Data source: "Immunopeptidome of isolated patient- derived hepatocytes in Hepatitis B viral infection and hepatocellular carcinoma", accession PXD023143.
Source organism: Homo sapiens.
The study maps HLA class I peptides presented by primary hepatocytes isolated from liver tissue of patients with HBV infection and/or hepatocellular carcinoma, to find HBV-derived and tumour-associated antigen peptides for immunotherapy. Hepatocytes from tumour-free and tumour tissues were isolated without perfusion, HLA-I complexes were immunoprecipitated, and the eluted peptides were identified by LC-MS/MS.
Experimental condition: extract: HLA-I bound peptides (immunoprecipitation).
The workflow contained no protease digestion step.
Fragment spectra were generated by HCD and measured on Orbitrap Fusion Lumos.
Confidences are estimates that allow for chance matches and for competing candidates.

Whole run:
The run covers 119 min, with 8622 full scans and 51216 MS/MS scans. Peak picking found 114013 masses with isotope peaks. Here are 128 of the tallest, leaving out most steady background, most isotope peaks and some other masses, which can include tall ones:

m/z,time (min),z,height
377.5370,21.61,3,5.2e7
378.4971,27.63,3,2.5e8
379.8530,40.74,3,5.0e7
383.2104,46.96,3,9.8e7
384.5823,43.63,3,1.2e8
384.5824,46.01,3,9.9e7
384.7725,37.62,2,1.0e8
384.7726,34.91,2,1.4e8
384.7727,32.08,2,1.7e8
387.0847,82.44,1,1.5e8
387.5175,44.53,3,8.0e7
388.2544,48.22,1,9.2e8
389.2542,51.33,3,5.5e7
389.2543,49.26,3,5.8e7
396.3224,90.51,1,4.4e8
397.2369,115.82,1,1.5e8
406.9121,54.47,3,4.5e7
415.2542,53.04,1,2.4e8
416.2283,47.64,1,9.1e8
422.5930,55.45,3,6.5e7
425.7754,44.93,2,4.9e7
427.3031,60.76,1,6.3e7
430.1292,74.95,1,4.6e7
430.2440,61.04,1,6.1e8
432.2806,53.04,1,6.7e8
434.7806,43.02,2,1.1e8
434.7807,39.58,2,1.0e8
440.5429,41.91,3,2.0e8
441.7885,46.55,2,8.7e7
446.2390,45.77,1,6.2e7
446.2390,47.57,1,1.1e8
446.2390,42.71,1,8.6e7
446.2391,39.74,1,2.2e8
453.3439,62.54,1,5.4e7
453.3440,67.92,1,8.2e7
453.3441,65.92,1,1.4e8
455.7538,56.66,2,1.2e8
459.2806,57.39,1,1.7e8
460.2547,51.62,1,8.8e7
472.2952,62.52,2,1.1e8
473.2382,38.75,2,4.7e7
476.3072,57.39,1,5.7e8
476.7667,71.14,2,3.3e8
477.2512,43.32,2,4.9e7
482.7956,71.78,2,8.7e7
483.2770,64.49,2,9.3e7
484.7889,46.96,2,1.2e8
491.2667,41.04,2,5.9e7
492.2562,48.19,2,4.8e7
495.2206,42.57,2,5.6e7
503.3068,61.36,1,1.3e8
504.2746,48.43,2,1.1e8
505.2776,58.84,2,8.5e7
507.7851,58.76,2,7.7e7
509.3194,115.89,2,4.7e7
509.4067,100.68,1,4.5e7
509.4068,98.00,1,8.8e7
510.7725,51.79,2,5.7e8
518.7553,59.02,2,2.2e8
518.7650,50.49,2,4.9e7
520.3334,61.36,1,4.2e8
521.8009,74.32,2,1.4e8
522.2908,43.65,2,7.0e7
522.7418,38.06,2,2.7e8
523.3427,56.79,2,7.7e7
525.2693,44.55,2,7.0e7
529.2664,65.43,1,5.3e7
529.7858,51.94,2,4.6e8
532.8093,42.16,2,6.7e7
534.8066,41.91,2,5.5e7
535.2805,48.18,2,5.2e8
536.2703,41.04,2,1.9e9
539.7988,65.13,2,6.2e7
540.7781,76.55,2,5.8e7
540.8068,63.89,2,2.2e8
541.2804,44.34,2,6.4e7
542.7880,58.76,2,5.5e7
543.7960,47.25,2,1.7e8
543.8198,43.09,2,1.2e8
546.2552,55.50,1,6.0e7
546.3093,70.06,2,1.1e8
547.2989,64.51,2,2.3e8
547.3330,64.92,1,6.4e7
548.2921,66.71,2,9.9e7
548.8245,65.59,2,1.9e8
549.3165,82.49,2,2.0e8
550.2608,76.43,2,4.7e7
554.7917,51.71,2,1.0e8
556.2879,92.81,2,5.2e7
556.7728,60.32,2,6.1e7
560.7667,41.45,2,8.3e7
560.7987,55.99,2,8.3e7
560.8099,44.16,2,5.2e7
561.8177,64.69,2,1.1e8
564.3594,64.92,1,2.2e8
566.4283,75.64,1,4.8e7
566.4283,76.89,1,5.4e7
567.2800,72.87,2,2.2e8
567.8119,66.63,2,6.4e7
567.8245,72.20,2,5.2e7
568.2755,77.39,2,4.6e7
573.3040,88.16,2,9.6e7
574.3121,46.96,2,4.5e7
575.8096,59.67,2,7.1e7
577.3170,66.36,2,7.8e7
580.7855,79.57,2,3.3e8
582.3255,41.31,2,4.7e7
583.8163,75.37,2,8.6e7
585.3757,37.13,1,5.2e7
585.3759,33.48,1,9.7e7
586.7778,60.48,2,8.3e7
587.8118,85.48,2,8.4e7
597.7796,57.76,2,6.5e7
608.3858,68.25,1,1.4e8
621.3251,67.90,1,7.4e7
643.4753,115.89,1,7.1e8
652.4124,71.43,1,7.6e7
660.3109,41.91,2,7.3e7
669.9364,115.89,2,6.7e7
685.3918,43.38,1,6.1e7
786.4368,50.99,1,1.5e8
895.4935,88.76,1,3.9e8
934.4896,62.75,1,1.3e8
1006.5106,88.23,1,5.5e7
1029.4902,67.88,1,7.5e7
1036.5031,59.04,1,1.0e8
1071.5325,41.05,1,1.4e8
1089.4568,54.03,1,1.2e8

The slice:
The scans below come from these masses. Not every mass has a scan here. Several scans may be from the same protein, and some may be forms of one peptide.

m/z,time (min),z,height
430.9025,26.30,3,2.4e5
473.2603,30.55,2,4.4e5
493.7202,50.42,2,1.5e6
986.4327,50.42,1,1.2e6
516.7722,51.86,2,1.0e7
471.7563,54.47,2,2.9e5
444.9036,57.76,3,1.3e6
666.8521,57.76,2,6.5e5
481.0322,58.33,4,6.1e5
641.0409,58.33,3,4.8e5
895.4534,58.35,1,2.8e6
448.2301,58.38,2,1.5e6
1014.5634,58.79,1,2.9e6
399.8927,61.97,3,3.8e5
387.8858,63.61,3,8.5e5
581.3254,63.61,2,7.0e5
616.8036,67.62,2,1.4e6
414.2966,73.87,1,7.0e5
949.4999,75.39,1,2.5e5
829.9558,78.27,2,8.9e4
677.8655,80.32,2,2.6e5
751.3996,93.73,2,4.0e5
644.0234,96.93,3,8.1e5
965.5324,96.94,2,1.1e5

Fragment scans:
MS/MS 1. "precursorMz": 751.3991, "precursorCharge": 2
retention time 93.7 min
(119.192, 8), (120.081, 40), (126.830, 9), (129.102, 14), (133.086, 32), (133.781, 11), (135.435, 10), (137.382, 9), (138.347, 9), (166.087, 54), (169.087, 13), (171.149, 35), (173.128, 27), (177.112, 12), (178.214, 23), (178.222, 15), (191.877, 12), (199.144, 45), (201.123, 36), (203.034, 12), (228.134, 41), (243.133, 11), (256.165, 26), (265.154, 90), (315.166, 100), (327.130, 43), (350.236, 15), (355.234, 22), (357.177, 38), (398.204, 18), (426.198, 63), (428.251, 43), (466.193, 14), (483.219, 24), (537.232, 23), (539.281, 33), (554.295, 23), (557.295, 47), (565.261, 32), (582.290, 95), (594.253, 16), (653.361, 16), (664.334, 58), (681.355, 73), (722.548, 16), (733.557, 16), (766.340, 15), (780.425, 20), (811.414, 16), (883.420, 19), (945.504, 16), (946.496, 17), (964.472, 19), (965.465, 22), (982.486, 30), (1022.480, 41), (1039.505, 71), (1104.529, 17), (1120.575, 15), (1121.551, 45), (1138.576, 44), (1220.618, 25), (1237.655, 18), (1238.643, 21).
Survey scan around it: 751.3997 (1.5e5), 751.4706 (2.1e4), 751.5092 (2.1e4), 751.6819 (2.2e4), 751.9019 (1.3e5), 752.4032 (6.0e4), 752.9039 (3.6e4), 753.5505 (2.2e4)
Annotation:
  166.087 y(1)
  265.154 y(2)
  945.504 y(9)
  201.123 b(2)
  315.166 b(3)
  428.251 b(4)
  557.295 b(5)
  883.420 b(8)
  982.486 b(9)
  1039.505 b(10)
  1138.576 b(11)
  1237.655 b(12)
  539.281 b(5)-H2O
  964.472 b(9)-H2O
  965.465 b(9)-NH3
  1022.480 b(10)-NH3
  1121.551 b(11)-NH3
  1220.618 b(12)-NH3
  173.128 a(2)
  171.149 int VV-CO
  199.144 int VV
  228.134 int LN
  243.133 int LE
  256.165 int VGV
  327.130 int PDN
  355.234 int VGVV
  357.177 int NLE
  426.198 int PDNV
  483.219 int PDNVG
  582.290 int PDNVGV
  120.081 immonium F
Candidate peptides:
1) SLNLEPDNVGVVVF: 99%
Protein: ATP synthase F(1) complex subunit alpha, mitochondrial (ATP5F1A, P25705)

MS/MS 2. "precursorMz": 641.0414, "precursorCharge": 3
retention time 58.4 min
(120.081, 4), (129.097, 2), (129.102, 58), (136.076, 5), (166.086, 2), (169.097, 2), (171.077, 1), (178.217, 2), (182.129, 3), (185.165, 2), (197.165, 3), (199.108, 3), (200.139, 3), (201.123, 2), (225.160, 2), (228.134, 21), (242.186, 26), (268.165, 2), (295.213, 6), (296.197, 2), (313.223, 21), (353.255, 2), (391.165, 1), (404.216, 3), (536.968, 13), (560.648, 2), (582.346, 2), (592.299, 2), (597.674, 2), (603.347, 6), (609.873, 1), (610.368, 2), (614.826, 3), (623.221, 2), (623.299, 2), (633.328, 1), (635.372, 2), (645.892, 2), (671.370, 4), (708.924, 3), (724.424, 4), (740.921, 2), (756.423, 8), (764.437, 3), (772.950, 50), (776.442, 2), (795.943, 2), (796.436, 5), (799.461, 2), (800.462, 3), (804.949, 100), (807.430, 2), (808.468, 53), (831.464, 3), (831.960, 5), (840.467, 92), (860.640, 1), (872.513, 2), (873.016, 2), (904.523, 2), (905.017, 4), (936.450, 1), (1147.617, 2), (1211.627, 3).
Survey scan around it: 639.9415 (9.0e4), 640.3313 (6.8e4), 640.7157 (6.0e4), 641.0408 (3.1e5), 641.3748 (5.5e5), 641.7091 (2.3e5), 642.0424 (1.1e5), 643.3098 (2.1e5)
Annotation:
  391.165 y(3)
  614.826 y(10)++
  671.370 y(11)++
  756.423 y(13)++
  804.949 y(14)++
  536.968 y(14)+++
  840.467 y(15)++
  560.648 y(15)+++
  904.523 y(16)++
  603.347 y(16)+++
  242.186 b(2)
  313.223 b(3)
  1211.627 y(10)-NH3
  724.424 y(13)-CH4SO++
  772.950 y(14)-CH4SO++
  795.943 y(14)-H2O++
  796.436 y(14)-NH3++
  808.468 y(15)-CH4SO++
  831.464 y(15)-H2O++
  831.960 y(15)-NH3++
  872.513 y(16)-CH4SO++
  225.160 b(2)-NH3
  295.213 b(3)-H2O
  296.197 b(3)-NH3
  169.097 int AP
  200.139 int KA
  201.123 int IS
  268.165 int PGI
  873.016 y(16)-CH4SO++ isotope
  905.017 y(16)++ isotope
Candidate peptides:
1) LKAPGIIPRISVREPM(+15.99)Q: 90%
Protein: ATP synthase F(1) complex subunit alpha, mitochondrial (ATP5F1A, P25705)

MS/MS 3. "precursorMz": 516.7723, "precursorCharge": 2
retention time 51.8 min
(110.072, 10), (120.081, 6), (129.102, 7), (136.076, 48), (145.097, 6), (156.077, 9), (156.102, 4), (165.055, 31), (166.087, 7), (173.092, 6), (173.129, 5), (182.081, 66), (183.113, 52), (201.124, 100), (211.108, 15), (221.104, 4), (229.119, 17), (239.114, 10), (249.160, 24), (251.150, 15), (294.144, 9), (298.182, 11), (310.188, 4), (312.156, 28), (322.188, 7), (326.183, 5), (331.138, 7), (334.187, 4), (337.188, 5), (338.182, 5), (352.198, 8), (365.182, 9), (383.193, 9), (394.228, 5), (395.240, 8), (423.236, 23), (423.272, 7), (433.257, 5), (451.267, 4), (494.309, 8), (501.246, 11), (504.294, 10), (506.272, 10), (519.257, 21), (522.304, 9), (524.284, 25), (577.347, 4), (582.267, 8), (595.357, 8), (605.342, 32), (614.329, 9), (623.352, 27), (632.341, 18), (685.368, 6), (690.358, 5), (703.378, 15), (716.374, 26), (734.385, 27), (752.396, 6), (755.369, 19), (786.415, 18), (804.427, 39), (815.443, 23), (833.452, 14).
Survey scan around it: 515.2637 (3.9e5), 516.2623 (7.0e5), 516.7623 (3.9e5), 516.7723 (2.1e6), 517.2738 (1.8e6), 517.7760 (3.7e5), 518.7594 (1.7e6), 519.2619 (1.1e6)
Annotation:
  182.081 y(1)
  519.257 y(4)
  632.341 y(5)
  703.378 y(6)
  804.427 y(7)
  229.119 b(2)
  752.396 b(7)
  501.246 y(4)-H2O
  614.329 y(5)-H2O
  685.368 y(6)-H2O
  786.415 y(7)-H2O
  211.108 b(2)-H2O
  312.156 b(3)-H2O
  383.193 b(4)-H2O
  734.385 b(7)-H2O
  833.452 b(8)-H2O
  201.124 a(2)
  145.097 int TA-CO
  173.092 int TA
  221.104 int HT-H2O
  239.114 int HT
  251.150 int LH
  322.188 int ALH
  334.187 int LHT-H2O
  338.182 int HTV
  352.198 int LHT
  423.236 int TALH
  451.267 int LHTV
  110.072 immonium H
  136.076 immonium Y
Candidate peptides:
1) EVTALHTVY: 99%
Protein: Formimidoyltransferase-cyclodeaminase (FTCD, O95954)

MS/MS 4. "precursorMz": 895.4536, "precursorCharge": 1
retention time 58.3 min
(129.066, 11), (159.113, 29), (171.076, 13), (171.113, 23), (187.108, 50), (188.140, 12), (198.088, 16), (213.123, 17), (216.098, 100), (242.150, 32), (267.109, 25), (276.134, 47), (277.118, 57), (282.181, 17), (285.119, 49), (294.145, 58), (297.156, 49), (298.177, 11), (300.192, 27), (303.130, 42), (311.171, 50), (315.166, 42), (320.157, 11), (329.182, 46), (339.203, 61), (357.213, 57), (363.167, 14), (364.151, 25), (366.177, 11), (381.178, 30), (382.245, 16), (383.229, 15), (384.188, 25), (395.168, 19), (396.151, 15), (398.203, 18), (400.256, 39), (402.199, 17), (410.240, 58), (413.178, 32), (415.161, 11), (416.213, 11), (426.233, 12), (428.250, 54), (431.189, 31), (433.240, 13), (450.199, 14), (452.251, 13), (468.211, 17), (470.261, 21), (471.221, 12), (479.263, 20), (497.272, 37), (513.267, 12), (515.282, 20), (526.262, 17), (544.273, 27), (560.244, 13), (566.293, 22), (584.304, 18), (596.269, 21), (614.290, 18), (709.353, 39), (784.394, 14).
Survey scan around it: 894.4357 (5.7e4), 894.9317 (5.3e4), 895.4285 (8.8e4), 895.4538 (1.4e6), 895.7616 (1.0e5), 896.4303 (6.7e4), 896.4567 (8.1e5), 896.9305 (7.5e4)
Annotation:
  294.145 y(2)
  381.178 y(3)
  468.211 y(4)
  596.269 y(6)
  709.353 y(7)
  187.108 b(2)
  300.192 b(3)
  357.213 b(4)
  428.250 b(5)
  515.282 b(6)
  276.134 y(2)-H2O
  363.167 y(3)-H2O
  450.199 y(4)-H2O
  339.203 b(4)-H2O
  410.240 b(5)-H2O
  497.272 b(6)-H2O
  584.304 b(7)-H2O
  159.113 a(2)
  400.256 a(5)
  198.088 int GAS-H2O
  216.098 int GAS
  242.150 int IGA
  285.119 int SSQ-H2O
  303.130 int SSQ
  329.182 int IGAS
Candidate peptides:
1) SVIGASSQF: 99%
Protein: Phosducin-like protein (PDCL, Q13371)

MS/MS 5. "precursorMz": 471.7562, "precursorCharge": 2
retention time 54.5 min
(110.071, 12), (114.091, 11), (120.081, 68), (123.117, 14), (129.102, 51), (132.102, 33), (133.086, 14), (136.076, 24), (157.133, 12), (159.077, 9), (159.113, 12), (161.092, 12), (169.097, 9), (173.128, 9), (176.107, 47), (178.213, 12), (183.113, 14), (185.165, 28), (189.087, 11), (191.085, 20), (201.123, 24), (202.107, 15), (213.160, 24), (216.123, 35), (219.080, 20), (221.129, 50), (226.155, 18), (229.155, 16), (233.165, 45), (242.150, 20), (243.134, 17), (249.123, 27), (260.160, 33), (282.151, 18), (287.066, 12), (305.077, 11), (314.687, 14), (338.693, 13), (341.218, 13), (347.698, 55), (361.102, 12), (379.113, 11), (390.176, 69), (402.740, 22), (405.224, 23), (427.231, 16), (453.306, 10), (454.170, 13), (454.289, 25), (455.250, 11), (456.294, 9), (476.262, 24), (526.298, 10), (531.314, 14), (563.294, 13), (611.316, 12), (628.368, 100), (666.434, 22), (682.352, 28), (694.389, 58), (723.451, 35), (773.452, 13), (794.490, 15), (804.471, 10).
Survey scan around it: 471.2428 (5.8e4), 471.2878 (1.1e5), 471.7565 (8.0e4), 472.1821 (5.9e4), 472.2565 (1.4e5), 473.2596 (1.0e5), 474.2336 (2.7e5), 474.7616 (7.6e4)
Annotation:
  132.102 y(1)
  427.231 y(4)
  526.298 y(5)
  694.389 y(7)
  347.698 y(7)++
  249.123 b(2)
  114.091 y(1)-H2O
  201.123 y(2)-H2O
  338.693 y(7)-H2O++
  221.129 a(2)
  405.224 int PAVH
  476.262 int PAVHA
  563.294 int PAVHAS
  110.071 immonium H
  120.081 immonium F
Candidate peptides:
1) FTPAVHASL: 95%
Protein: Hemoglobin subunit alpha (HBA1, P69905) (or a close relative)
Apparently also in the isolation window: M(+15.99)AGPLRAPL, 2+, precursor 471.27. Ions: b(2) 219.080, y(2) 229.155, y(4) 456.294, y(6) 666.434, y(7) 723.451, y(8) 794.490

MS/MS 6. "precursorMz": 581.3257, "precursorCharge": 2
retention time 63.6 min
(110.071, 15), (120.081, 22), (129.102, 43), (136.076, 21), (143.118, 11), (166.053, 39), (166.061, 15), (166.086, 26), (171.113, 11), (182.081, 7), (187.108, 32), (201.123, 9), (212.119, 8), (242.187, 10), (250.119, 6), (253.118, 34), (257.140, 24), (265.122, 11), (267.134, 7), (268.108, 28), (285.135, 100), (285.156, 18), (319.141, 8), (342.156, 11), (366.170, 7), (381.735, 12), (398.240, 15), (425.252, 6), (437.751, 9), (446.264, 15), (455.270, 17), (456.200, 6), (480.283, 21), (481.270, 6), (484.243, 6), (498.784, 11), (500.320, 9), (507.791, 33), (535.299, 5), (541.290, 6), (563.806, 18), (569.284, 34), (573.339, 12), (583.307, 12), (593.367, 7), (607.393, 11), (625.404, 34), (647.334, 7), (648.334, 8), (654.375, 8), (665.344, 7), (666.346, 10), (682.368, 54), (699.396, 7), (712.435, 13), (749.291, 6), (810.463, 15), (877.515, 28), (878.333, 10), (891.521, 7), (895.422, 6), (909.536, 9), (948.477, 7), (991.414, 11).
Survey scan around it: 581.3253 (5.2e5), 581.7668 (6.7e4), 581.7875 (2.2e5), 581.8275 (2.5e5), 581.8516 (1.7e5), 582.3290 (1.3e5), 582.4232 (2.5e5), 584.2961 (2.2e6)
Annotation:
  166.086 y(1)
  253.118 y(2)
  480.283 y(4)
  593.367 y(5)
  877.515 y(8)
  507.791 y(9)++
  285.135 b(2)
  342.156 b(3)
  456.200 b(4)
  569.284 b(5)
  682.368 b(6)
  810.463 b(7)
  909.536 b(8)
  455.270 b(8)++
  498.784 b(9)++
  665.344 b(6)-NH3
  891.521 b(8)-H2O
  446.264 b(8)-H2O++
  257.140 a(2)
  541.290 a(5)
  654.375 a(6)
  187.108 int VS
  242.187 int IK
  285.156 int GNI
  398.240 int GNII
  110.071 immonium H
  120.081 immonium F
Candidate peptides:
1) FHGNIIKVSF: 99%
Protein: TATA-binding protein-associated factor 2N (TAF15, Q92804)

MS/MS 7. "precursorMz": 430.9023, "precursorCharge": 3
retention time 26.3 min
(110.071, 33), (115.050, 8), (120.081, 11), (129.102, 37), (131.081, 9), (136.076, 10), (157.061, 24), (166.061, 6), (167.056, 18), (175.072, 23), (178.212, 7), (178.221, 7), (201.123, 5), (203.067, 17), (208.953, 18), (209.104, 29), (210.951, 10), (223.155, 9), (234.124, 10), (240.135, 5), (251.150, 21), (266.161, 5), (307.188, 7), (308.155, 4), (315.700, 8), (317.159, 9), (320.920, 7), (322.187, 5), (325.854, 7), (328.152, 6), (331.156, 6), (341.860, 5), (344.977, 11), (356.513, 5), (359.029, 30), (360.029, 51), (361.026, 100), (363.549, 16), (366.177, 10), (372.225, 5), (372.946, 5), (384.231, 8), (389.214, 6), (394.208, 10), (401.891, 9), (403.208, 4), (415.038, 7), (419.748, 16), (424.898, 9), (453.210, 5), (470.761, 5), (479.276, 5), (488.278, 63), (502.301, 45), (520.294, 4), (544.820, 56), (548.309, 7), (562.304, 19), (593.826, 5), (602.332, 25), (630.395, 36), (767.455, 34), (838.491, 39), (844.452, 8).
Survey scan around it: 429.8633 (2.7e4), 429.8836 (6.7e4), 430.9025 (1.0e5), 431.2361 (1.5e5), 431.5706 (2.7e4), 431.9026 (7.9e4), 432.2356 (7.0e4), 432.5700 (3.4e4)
Annotation:
  389.214 y(3)
  502.301 y(4)
  630.395 y(5)
  315.700 y(5)++
  767.455 y(6)
  384.231 y(6)++
  838.491 y(7)
  419.748 y(7)++
  488.278 y(8)++
  325.854 y(8)+++
  544.820 y(9)++
  363.549 y(9)+++
  602.332 y(10)++
  401.891 y(10)+++
  203.067 b(2)
  453.210 b(4)
  331.156 b(6)++
  307.188 y(5)-NH3++
  479.276 y(8)-H2O++
  593.826 y(10)-NH3++
  175.072 a(2)
  424.898 p-H2O+++
  209.104 int HA
  223.155 int LH-CO
  251.150 int LH
  266.161 int HK
  322.187 int LHA
  366.177 int DLH
  110.071 immonium H
Candidate peptides:
1) SDLHAHKLRVD: 99%
Protein: Hemoglobin subunit alpha (HBA1, P69905) (or a close relative)

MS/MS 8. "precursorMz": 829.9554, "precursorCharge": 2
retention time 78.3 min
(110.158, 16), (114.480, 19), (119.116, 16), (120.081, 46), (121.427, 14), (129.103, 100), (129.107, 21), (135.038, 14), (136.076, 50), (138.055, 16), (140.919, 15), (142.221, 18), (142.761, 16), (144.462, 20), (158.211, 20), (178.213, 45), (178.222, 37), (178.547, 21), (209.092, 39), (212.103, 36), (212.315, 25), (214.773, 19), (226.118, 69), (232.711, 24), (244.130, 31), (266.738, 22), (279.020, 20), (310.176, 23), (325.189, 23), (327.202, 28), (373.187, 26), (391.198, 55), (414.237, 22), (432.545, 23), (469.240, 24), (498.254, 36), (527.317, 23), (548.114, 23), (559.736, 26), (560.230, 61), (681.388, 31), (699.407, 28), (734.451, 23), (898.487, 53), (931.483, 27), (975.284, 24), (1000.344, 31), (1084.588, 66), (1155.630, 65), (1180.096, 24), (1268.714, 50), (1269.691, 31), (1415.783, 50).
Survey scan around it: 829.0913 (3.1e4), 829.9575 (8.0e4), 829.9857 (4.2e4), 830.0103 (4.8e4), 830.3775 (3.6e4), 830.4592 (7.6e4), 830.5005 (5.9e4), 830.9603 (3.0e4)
Annotation:
  310.176 y(2)
  498.254 y(4)
  898.487 y(8)
  1084.588 y(10)
  1155.630 y(11)
  1268.714 y(12)
  1415.783 y(13)
  244.130 b(2)
  391.198 b(3)
  226.118 b(2)-H2O
  373.187 b(3)-H2O
  931.483 b(9)-H2O
  120.081 immonium F
  136.076 immonium Y
Candidate peptides:
1) DKFLASVSTVLTSKY: 99%
Protein: Hemoglobin subunit alpha (HBA1, P69905) (or a close relative)

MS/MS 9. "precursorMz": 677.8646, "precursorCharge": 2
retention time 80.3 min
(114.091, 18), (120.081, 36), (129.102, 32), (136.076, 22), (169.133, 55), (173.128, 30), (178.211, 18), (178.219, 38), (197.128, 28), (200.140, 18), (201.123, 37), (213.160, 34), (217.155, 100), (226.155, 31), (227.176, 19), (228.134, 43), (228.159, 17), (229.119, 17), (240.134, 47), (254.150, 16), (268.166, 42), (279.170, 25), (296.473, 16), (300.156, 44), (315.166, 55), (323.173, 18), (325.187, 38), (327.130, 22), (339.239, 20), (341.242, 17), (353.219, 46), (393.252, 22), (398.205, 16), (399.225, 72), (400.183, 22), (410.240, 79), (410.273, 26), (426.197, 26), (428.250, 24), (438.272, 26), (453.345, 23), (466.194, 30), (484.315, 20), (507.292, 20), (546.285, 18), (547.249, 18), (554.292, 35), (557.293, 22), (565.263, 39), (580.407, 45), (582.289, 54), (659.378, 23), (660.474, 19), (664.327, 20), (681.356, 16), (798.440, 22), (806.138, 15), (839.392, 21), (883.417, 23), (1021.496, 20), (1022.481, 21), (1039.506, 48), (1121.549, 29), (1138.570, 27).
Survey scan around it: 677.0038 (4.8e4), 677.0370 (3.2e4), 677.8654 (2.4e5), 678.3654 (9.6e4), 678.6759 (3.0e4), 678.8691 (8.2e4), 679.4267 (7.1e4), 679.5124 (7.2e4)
Relative to scan 1, this peptide measures about 147.07 Da lighter. The peaks in common include scan 1's b(2), b(3), b(4), b(5), b(8), b(10) and b(11). Shifted by that mass: that scan's y(9) to 798.440 (y(8) here).
Annotation:
  217.155 y(2)
  798.440 y(8)
  201.123 b(2)
  315.166 b(3)
  428.250 b(4)
  557.293 b(5)
  883.417 b(8)
  1039.506 b(10)
  1138.570 b(11)
  410.240 b(4)-H2O
  1021.496 b(10)-H2O
  1022.481 b(10)-NH3
  1121.549 b(11)-NH3
  173.128 a(2)
  327.130 int PDN
  426.197 int PDNV
  582.289 int PDNVGV
Candidate peptides:
1) SLNLEPDNVGVVV: 99%
Protein: ATP synthase F(1) complex subunit alpha, mitochondrial (ATP5F1A, P25705)

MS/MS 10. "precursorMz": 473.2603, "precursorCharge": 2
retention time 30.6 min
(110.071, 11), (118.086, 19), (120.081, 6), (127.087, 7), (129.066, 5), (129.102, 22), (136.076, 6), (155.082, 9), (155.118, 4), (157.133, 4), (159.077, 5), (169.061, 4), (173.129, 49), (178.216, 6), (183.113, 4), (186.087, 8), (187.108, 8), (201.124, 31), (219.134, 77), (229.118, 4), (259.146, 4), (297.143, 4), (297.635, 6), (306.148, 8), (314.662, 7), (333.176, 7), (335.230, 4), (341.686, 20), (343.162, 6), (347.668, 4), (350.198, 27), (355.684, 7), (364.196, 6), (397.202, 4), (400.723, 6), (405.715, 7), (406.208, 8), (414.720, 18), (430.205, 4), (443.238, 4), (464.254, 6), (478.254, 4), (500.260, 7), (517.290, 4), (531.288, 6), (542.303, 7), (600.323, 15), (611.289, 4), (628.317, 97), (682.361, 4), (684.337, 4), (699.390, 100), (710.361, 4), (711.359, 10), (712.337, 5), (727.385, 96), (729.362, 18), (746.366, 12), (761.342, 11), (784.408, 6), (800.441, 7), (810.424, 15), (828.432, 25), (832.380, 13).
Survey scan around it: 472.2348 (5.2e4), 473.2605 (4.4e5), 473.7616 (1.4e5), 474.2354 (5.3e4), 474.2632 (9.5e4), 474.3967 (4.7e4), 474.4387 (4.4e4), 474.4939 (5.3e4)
Annotation:
  118.086 y(1)
  219.134 y(2)
  186.087 b(2)
  443.238 b(4)
  500.260 b(5)
  628.317 b(6)
  314.662 b(6)++
  727.385 b(7)
  364.196 b(7)++
  828.432 b(8)
  414.720 b(8)++
  201.124 y(2)-H2O
  169.061 b(2)-NH3
  611.289 b(6)-NH3
  306.148 b(6)-NH3++
  710.361 b(7)-NH3
  355.684 b(7)-NH3++
  810.424 b(8)-H2O
  405.715 b(8)-H2O++
  406.208 b(8)-NH3++
  600.323 a(6)
  699.390 a(7)
  800.441 a(8)
  464.254 p-H2O++
  159.077 int TG
Candidate peptides:
1) GQRTGQVTV: 99%
Protein: Protein Shroom1 (SHROOM1, Q2M3G4)

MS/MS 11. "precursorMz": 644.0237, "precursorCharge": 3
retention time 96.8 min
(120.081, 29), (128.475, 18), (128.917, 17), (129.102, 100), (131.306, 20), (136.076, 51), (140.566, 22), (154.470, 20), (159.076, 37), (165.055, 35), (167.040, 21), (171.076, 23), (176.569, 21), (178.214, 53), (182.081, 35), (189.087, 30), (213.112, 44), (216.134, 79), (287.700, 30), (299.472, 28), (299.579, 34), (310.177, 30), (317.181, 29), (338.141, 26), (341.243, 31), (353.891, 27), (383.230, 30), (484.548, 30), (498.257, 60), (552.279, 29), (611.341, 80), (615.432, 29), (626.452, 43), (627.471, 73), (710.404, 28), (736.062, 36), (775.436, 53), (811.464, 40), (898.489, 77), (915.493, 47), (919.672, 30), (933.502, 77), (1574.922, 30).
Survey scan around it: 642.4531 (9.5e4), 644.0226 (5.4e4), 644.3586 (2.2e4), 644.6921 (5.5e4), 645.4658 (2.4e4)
Relative to scan 8, the neutral mass is about 271.15 Da heavier. Recurring here: scan 8's y(2), y(4) and y(8).
Annotation:
  182.081 y(1)
  310.177 y(2)
  498.257 y(4)
  611.341 y(5)
  710.404 y(6)
  811.464 y(7)
  898.489 y(8)
  159.076 b(2)
  775.436 b(7)
  933.502 b(9)
  915.493 b(9)-H2O
  317.181 int TSK
  120.081 immonium F
  136.076 immonium Y
Candidate peptides:
1) ASLDKFLASVSTVLTSKY: 99%
Protein: Hemoglobin subunit alpha (HBA1, P69905) (or a close relative)

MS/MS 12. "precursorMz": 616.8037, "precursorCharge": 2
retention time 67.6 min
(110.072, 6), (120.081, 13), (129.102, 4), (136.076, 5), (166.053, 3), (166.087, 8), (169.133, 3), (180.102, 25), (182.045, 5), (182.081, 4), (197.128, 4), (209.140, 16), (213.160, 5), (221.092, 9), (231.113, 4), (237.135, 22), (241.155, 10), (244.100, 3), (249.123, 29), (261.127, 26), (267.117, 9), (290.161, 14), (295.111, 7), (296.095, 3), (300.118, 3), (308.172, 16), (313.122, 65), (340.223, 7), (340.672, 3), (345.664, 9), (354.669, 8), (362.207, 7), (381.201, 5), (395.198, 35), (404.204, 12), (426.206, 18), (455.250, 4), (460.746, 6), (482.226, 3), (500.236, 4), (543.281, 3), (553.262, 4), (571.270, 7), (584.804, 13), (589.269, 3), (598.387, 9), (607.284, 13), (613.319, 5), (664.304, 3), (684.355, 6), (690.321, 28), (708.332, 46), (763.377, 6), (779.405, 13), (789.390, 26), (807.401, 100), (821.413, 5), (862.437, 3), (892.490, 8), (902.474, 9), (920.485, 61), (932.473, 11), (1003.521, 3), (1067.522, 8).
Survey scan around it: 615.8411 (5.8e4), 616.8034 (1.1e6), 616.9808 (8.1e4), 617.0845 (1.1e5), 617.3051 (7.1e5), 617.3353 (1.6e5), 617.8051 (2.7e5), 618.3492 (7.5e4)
Annotation:
  166.087 y(1)
  313.122 y(2)
  426.206 y(3)
  237.135 b(2)
  308.172 b(3)
  607.284 b(6)
  708.332 b(7)
  354.669 b(7)++
  807.401 b(8)
  404.204 b(8)++
  920.485 b(9)
  460.746 b(9)++
  1067.522 b(10)
  249.123 y(2)-CH4SO
  295.111 y(2)-H2O
  362.207 y(3)-CH4SO
  932.473 y(9)-CH4SO
  290.161 b(3)-H2O
  589.269 b(6)-H2O
  690.321 b(7)-H2O
  345.664 b(7)-H2O++
  789.390 b(8)-H2O
  395.198 b(8)-H2O++
  902.474 b(9)-H2O
  1003.521 b(10)-CH4SO
  209.140 a(2)
  779.405 a(8)
  892.490 a(9)
  584.804 p-CH4SO++
  213.160 int VL
  261.127 int LM(+15.99)
  300.118 int PSD
  500.236 int PSDTV
  613.319 int PSDTVL
  110.072 immonium H
  120.081 immonium F
Candidate peptides:
1) HVAPSDTVLM(+15.99)F: 99%
Protein: RNA polymerase-associated protein CTR9 homolog (CTR9, Q6PD62)

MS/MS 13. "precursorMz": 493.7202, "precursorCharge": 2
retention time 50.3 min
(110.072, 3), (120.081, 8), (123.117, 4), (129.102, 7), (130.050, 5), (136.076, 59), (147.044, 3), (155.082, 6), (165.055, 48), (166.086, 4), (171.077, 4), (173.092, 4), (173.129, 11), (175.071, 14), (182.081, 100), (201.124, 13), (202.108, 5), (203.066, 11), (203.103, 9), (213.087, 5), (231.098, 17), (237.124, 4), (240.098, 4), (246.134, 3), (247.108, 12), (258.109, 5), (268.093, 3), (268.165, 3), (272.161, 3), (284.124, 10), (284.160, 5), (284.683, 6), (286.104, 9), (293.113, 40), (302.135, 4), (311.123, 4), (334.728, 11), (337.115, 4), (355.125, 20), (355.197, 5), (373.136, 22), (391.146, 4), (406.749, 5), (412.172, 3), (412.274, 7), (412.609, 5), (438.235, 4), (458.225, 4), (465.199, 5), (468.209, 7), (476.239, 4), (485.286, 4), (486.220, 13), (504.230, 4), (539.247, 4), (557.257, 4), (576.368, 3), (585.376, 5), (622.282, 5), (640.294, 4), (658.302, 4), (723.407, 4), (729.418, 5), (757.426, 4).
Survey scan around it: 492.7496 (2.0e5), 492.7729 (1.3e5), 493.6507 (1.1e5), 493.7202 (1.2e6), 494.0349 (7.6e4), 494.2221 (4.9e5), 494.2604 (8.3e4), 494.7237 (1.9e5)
Annotation:
  182.081 y(1)
  311.123 y(2)
  412.172 y(3)
  203.066 b(2)
  391.146 b(4)
  504.230 b(5)
  293.113 y(2)-H2O
  465.199 y(4)-H2O
  286.104 b(3)-H2O
  373.136 b(4)-H2O
  486.220 b(5)-H2O
  557.257 b(6)-H2O
  658.302 b(7)-H2O
  175.071 a(2)
  476.239 a(5)
  155.082 int AT-H2O
  173.092 int AT
  173.129 int SI-CO
  201.124 int SI
  203.103 int TE-CO
  213.087 int TE-H2O
  231.098 int TE
  272.161 int SIA
  284.124 int ATE-H2O
  302.135 int ATE
  136.076 immonium Y
Candidate peptides:
1) DSTSIATEY: 99%
Protein: Centrosome-associated protein 350 (CEP350, Q5VT06)

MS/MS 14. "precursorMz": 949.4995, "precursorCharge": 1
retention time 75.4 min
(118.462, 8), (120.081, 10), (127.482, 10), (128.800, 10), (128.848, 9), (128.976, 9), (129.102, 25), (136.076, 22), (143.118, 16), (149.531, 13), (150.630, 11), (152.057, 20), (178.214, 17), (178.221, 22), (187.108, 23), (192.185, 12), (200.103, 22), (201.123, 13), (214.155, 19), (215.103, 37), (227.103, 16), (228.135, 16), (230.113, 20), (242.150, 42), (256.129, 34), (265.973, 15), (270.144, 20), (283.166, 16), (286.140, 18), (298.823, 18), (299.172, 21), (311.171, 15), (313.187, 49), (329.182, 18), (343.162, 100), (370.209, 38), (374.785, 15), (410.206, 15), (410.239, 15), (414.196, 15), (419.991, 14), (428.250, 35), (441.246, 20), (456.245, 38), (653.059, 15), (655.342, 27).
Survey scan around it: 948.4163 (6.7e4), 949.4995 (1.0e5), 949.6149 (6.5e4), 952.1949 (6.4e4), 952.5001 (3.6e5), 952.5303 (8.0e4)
Annotation:
  215.103 b(2)
  286.140 b(3)
  343.162 b(4)
  456.245 b(5)
  655.342 b(7)
  187.108 a(2)
  428.250 a(5)
  228.135 int VAG
  242.150 int AGI
  299.172 int GIQ
  313.187 int IQA
  370.209 int AGIQ
  136.076 immonium Y
Candidate peptides:
1) DVAGIQALY: 90%
Protein: Matrix metalloproteinase-19 (MMP19, Q99542)

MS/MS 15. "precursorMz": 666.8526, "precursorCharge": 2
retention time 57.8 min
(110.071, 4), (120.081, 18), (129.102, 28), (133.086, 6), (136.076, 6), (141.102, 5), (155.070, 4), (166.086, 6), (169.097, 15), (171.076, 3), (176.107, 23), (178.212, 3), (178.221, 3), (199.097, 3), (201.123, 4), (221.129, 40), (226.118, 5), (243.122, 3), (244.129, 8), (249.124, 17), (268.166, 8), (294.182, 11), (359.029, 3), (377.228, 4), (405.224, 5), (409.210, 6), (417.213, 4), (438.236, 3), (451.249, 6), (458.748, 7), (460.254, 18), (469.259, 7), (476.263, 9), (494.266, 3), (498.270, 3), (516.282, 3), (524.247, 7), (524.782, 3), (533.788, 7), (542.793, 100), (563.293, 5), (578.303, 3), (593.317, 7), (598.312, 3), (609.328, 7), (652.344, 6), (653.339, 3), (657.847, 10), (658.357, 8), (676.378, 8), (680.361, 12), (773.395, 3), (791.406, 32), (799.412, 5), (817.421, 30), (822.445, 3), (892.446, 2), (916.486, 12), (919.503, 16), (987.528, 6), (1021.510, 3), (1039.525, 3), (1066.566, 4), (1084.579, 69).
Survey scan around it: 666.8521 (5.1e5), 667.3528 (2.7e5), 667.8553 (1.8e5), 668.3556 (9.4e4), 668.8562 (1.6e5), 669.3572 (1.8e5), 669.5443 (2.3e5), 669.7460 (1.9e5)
Compared with scan 5, the neutral mass is about 390.19 Da heavier. Recurring here: scan 5's b(2). Moved by the same mass, divided by the ion's charge: scan 5's y(4) to 817.421 (y(7) here), y(5) to 916.486 (y(8) here), y(7) to 1084.579 (y(10) here), y(7)++ to 542.793 (y(10)++ here).
Annotation:
  166.086 y(1)
  294.182 y(2)
  409.210 y(3)
  609.328 y(5)
  680.361 y(6)
  817.421 y(7)
  916.486 y(8)
  458.748 y(8)++
  987.528 y(9)
  494.266 y(9)++
  1084.579 y(10)
  542.793 y(10)++
  593.317 y(11)++
  249.124 b(2)
  417.213 b(4)
  516.282 b(5)
  653.339 b(6)
  1039.525 b(10)
  799.412 y(7)-H2O
  1066.566 y(10)-H2O
  533.788 y(10)-H2O++
  498.270 b(5)-H2O
  1021.510 b(10)-H2O
  221.129 a(2)
  657.847 p-H2O++
  141.102 int PA-CO
  169.097 int PA
  201.123 int SL
  244.129 int DK
  268.166 int PAV
  405.224 int PAVH
  476.263 int PAVHA
  563.293 int PAVHAS
  110.071 immonium H
  120.081 immonium F
Candidate peptides:
1) FTPAVHASLDKF: 99%
Protein: Hemoglobin subunit alpha (HBA1, P69905) (or a close relative)

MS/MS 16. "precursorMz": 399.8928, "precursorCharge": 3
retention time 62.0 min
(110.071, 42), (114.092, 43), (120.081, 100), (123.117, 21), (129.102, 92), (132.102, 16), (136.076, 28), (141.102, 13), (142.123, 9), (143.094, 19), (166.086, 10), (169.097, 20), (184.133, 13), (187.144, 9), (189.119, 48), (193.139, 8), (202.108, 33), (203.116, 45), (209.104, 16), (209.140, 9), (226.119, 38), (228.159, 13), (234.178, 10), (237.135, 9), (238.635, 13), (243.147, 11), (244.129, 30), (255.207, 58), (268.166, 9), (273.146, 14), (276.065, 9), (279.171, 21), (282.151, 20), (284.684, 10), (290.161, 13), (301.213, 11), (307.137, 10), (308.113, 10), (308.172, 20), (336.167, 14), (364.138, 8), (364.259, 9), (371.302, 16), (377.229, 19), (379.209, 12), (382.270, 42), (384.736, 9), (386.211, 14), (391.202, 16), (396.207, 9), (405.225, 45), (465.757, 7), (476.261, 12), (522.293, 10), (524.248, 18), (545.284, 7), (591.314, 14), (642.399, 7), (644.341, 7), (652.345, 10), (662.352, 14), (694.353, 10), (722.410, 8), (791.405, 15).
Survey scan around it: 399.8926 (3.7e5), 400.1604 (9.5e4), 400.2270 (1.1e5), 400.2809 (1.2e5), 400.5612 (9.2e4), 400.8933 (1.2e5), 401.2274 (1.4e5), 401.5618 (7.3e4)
Annotation:
  132.102 y(1)
  279.171 y(2)
  522.293 y(4)
  722.410 y(6)
  465.757 y(8)++
  169.097 b(2)
  268.166 b(3)
  405.225 b(4)
  203.116 b(4)++
  476.261 b(5)
  238.635 b(5)++
  282.151 b(6)++
  791.405 b(8)
  396.207 b(8)++
  114.092 y(1)-H2O
  545.284 b(6)-H2O
  273.146 b(6)-H2O++
  141.102 a(2)
  377.229 a(4)
  308.172 int AVH
  379.209 int AVHA
  110.071 immonium H
  120.081 immonium F
Candidate peptides:
1) PAVHASLDKFL: 99%
Protein: Hemoglobin subunit alpha (HBA1, P69905) (or a close relative)

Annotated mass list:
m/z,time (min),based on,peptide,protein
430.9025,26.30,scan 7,SDLHAHKLRVD,HBA1 (or a close relative)
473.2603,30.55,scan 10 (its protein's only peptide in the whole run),GQRTGQVTV,SHROOM1 (rests on one peptide)
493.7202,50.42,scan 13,DSTSIATEY,CEP350
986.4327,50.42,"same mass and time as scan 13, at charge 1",DSTSIATEY,CEP350
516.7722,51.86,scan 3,EVTALHTVY,FTCD
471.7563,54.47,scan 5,FTPAVHASL,HBA1 (or a close relative)
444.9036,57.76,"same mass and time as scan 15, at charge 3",FTPAVHASLDKF,HBA1 (or a close relative)
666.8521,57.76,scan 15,FTPAVHASLDKF,HBA1 (or a close relative)
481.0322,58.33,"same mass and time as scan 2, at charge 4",LKAPGIIPRISVREPM(+15.99)Q,ATP5F1A
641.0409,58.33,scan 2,LKAPGIIPRISVREPM(+15.99)Q,ATP5F1A
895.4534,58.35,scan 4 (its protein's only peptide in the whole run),SVIGASSQF,PDCL (rests on one peptide)
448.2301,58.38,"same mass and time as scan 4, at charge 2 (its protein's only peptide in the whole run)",SVIGASSQF,PDCL (rests on one peptide)
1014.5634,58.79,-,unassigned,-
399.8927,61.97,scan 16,PAVHASLDKFL,HBA1 (or a close relative)
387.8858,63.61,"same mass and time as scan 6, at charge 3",FHGNIIKVSF,TAF15
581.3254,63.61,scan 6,FHGNIIKVSF,TAF15
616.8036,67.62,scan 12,HVAPSDTVLM(+15.99)F,CTR9
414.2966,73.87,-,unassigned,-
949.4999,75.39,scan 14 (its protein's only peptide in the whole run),DVAGIQALY,MMP19 (rests on one peptide)
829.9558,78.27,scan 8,DKFLASVSTVLTSKY,HBA1 (or a close relative)
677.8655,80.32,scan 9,SLNLEPDNVGVVV,ATP5F1A
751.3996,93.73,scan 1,SLNLEPDNVGVVVF,ATP5F1A
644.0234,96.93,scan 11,ASLDKFLASVSTVLTSKY,HBA1 (or a close relative)
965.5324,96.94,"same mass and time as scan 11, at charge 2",ASLDKFLASVSTVLTSKY,HBA1 (or a close relative)

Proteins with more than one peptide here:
- Scans 1, 2 and 9: 3 peptides of ATP synthase F(1) complex subunit alpha, mitochondrial (ATP5F1A, P25705). These scans cover residues 106-119 and 174-190 of its 553 residues.
- Scans 5, 7, 8, 11, 15 and 16: 6 peptides of Hemoglobin subunit alpha (HBA1, P69905). These scans cover residues 85-95 and 118-141 of its 142 residues.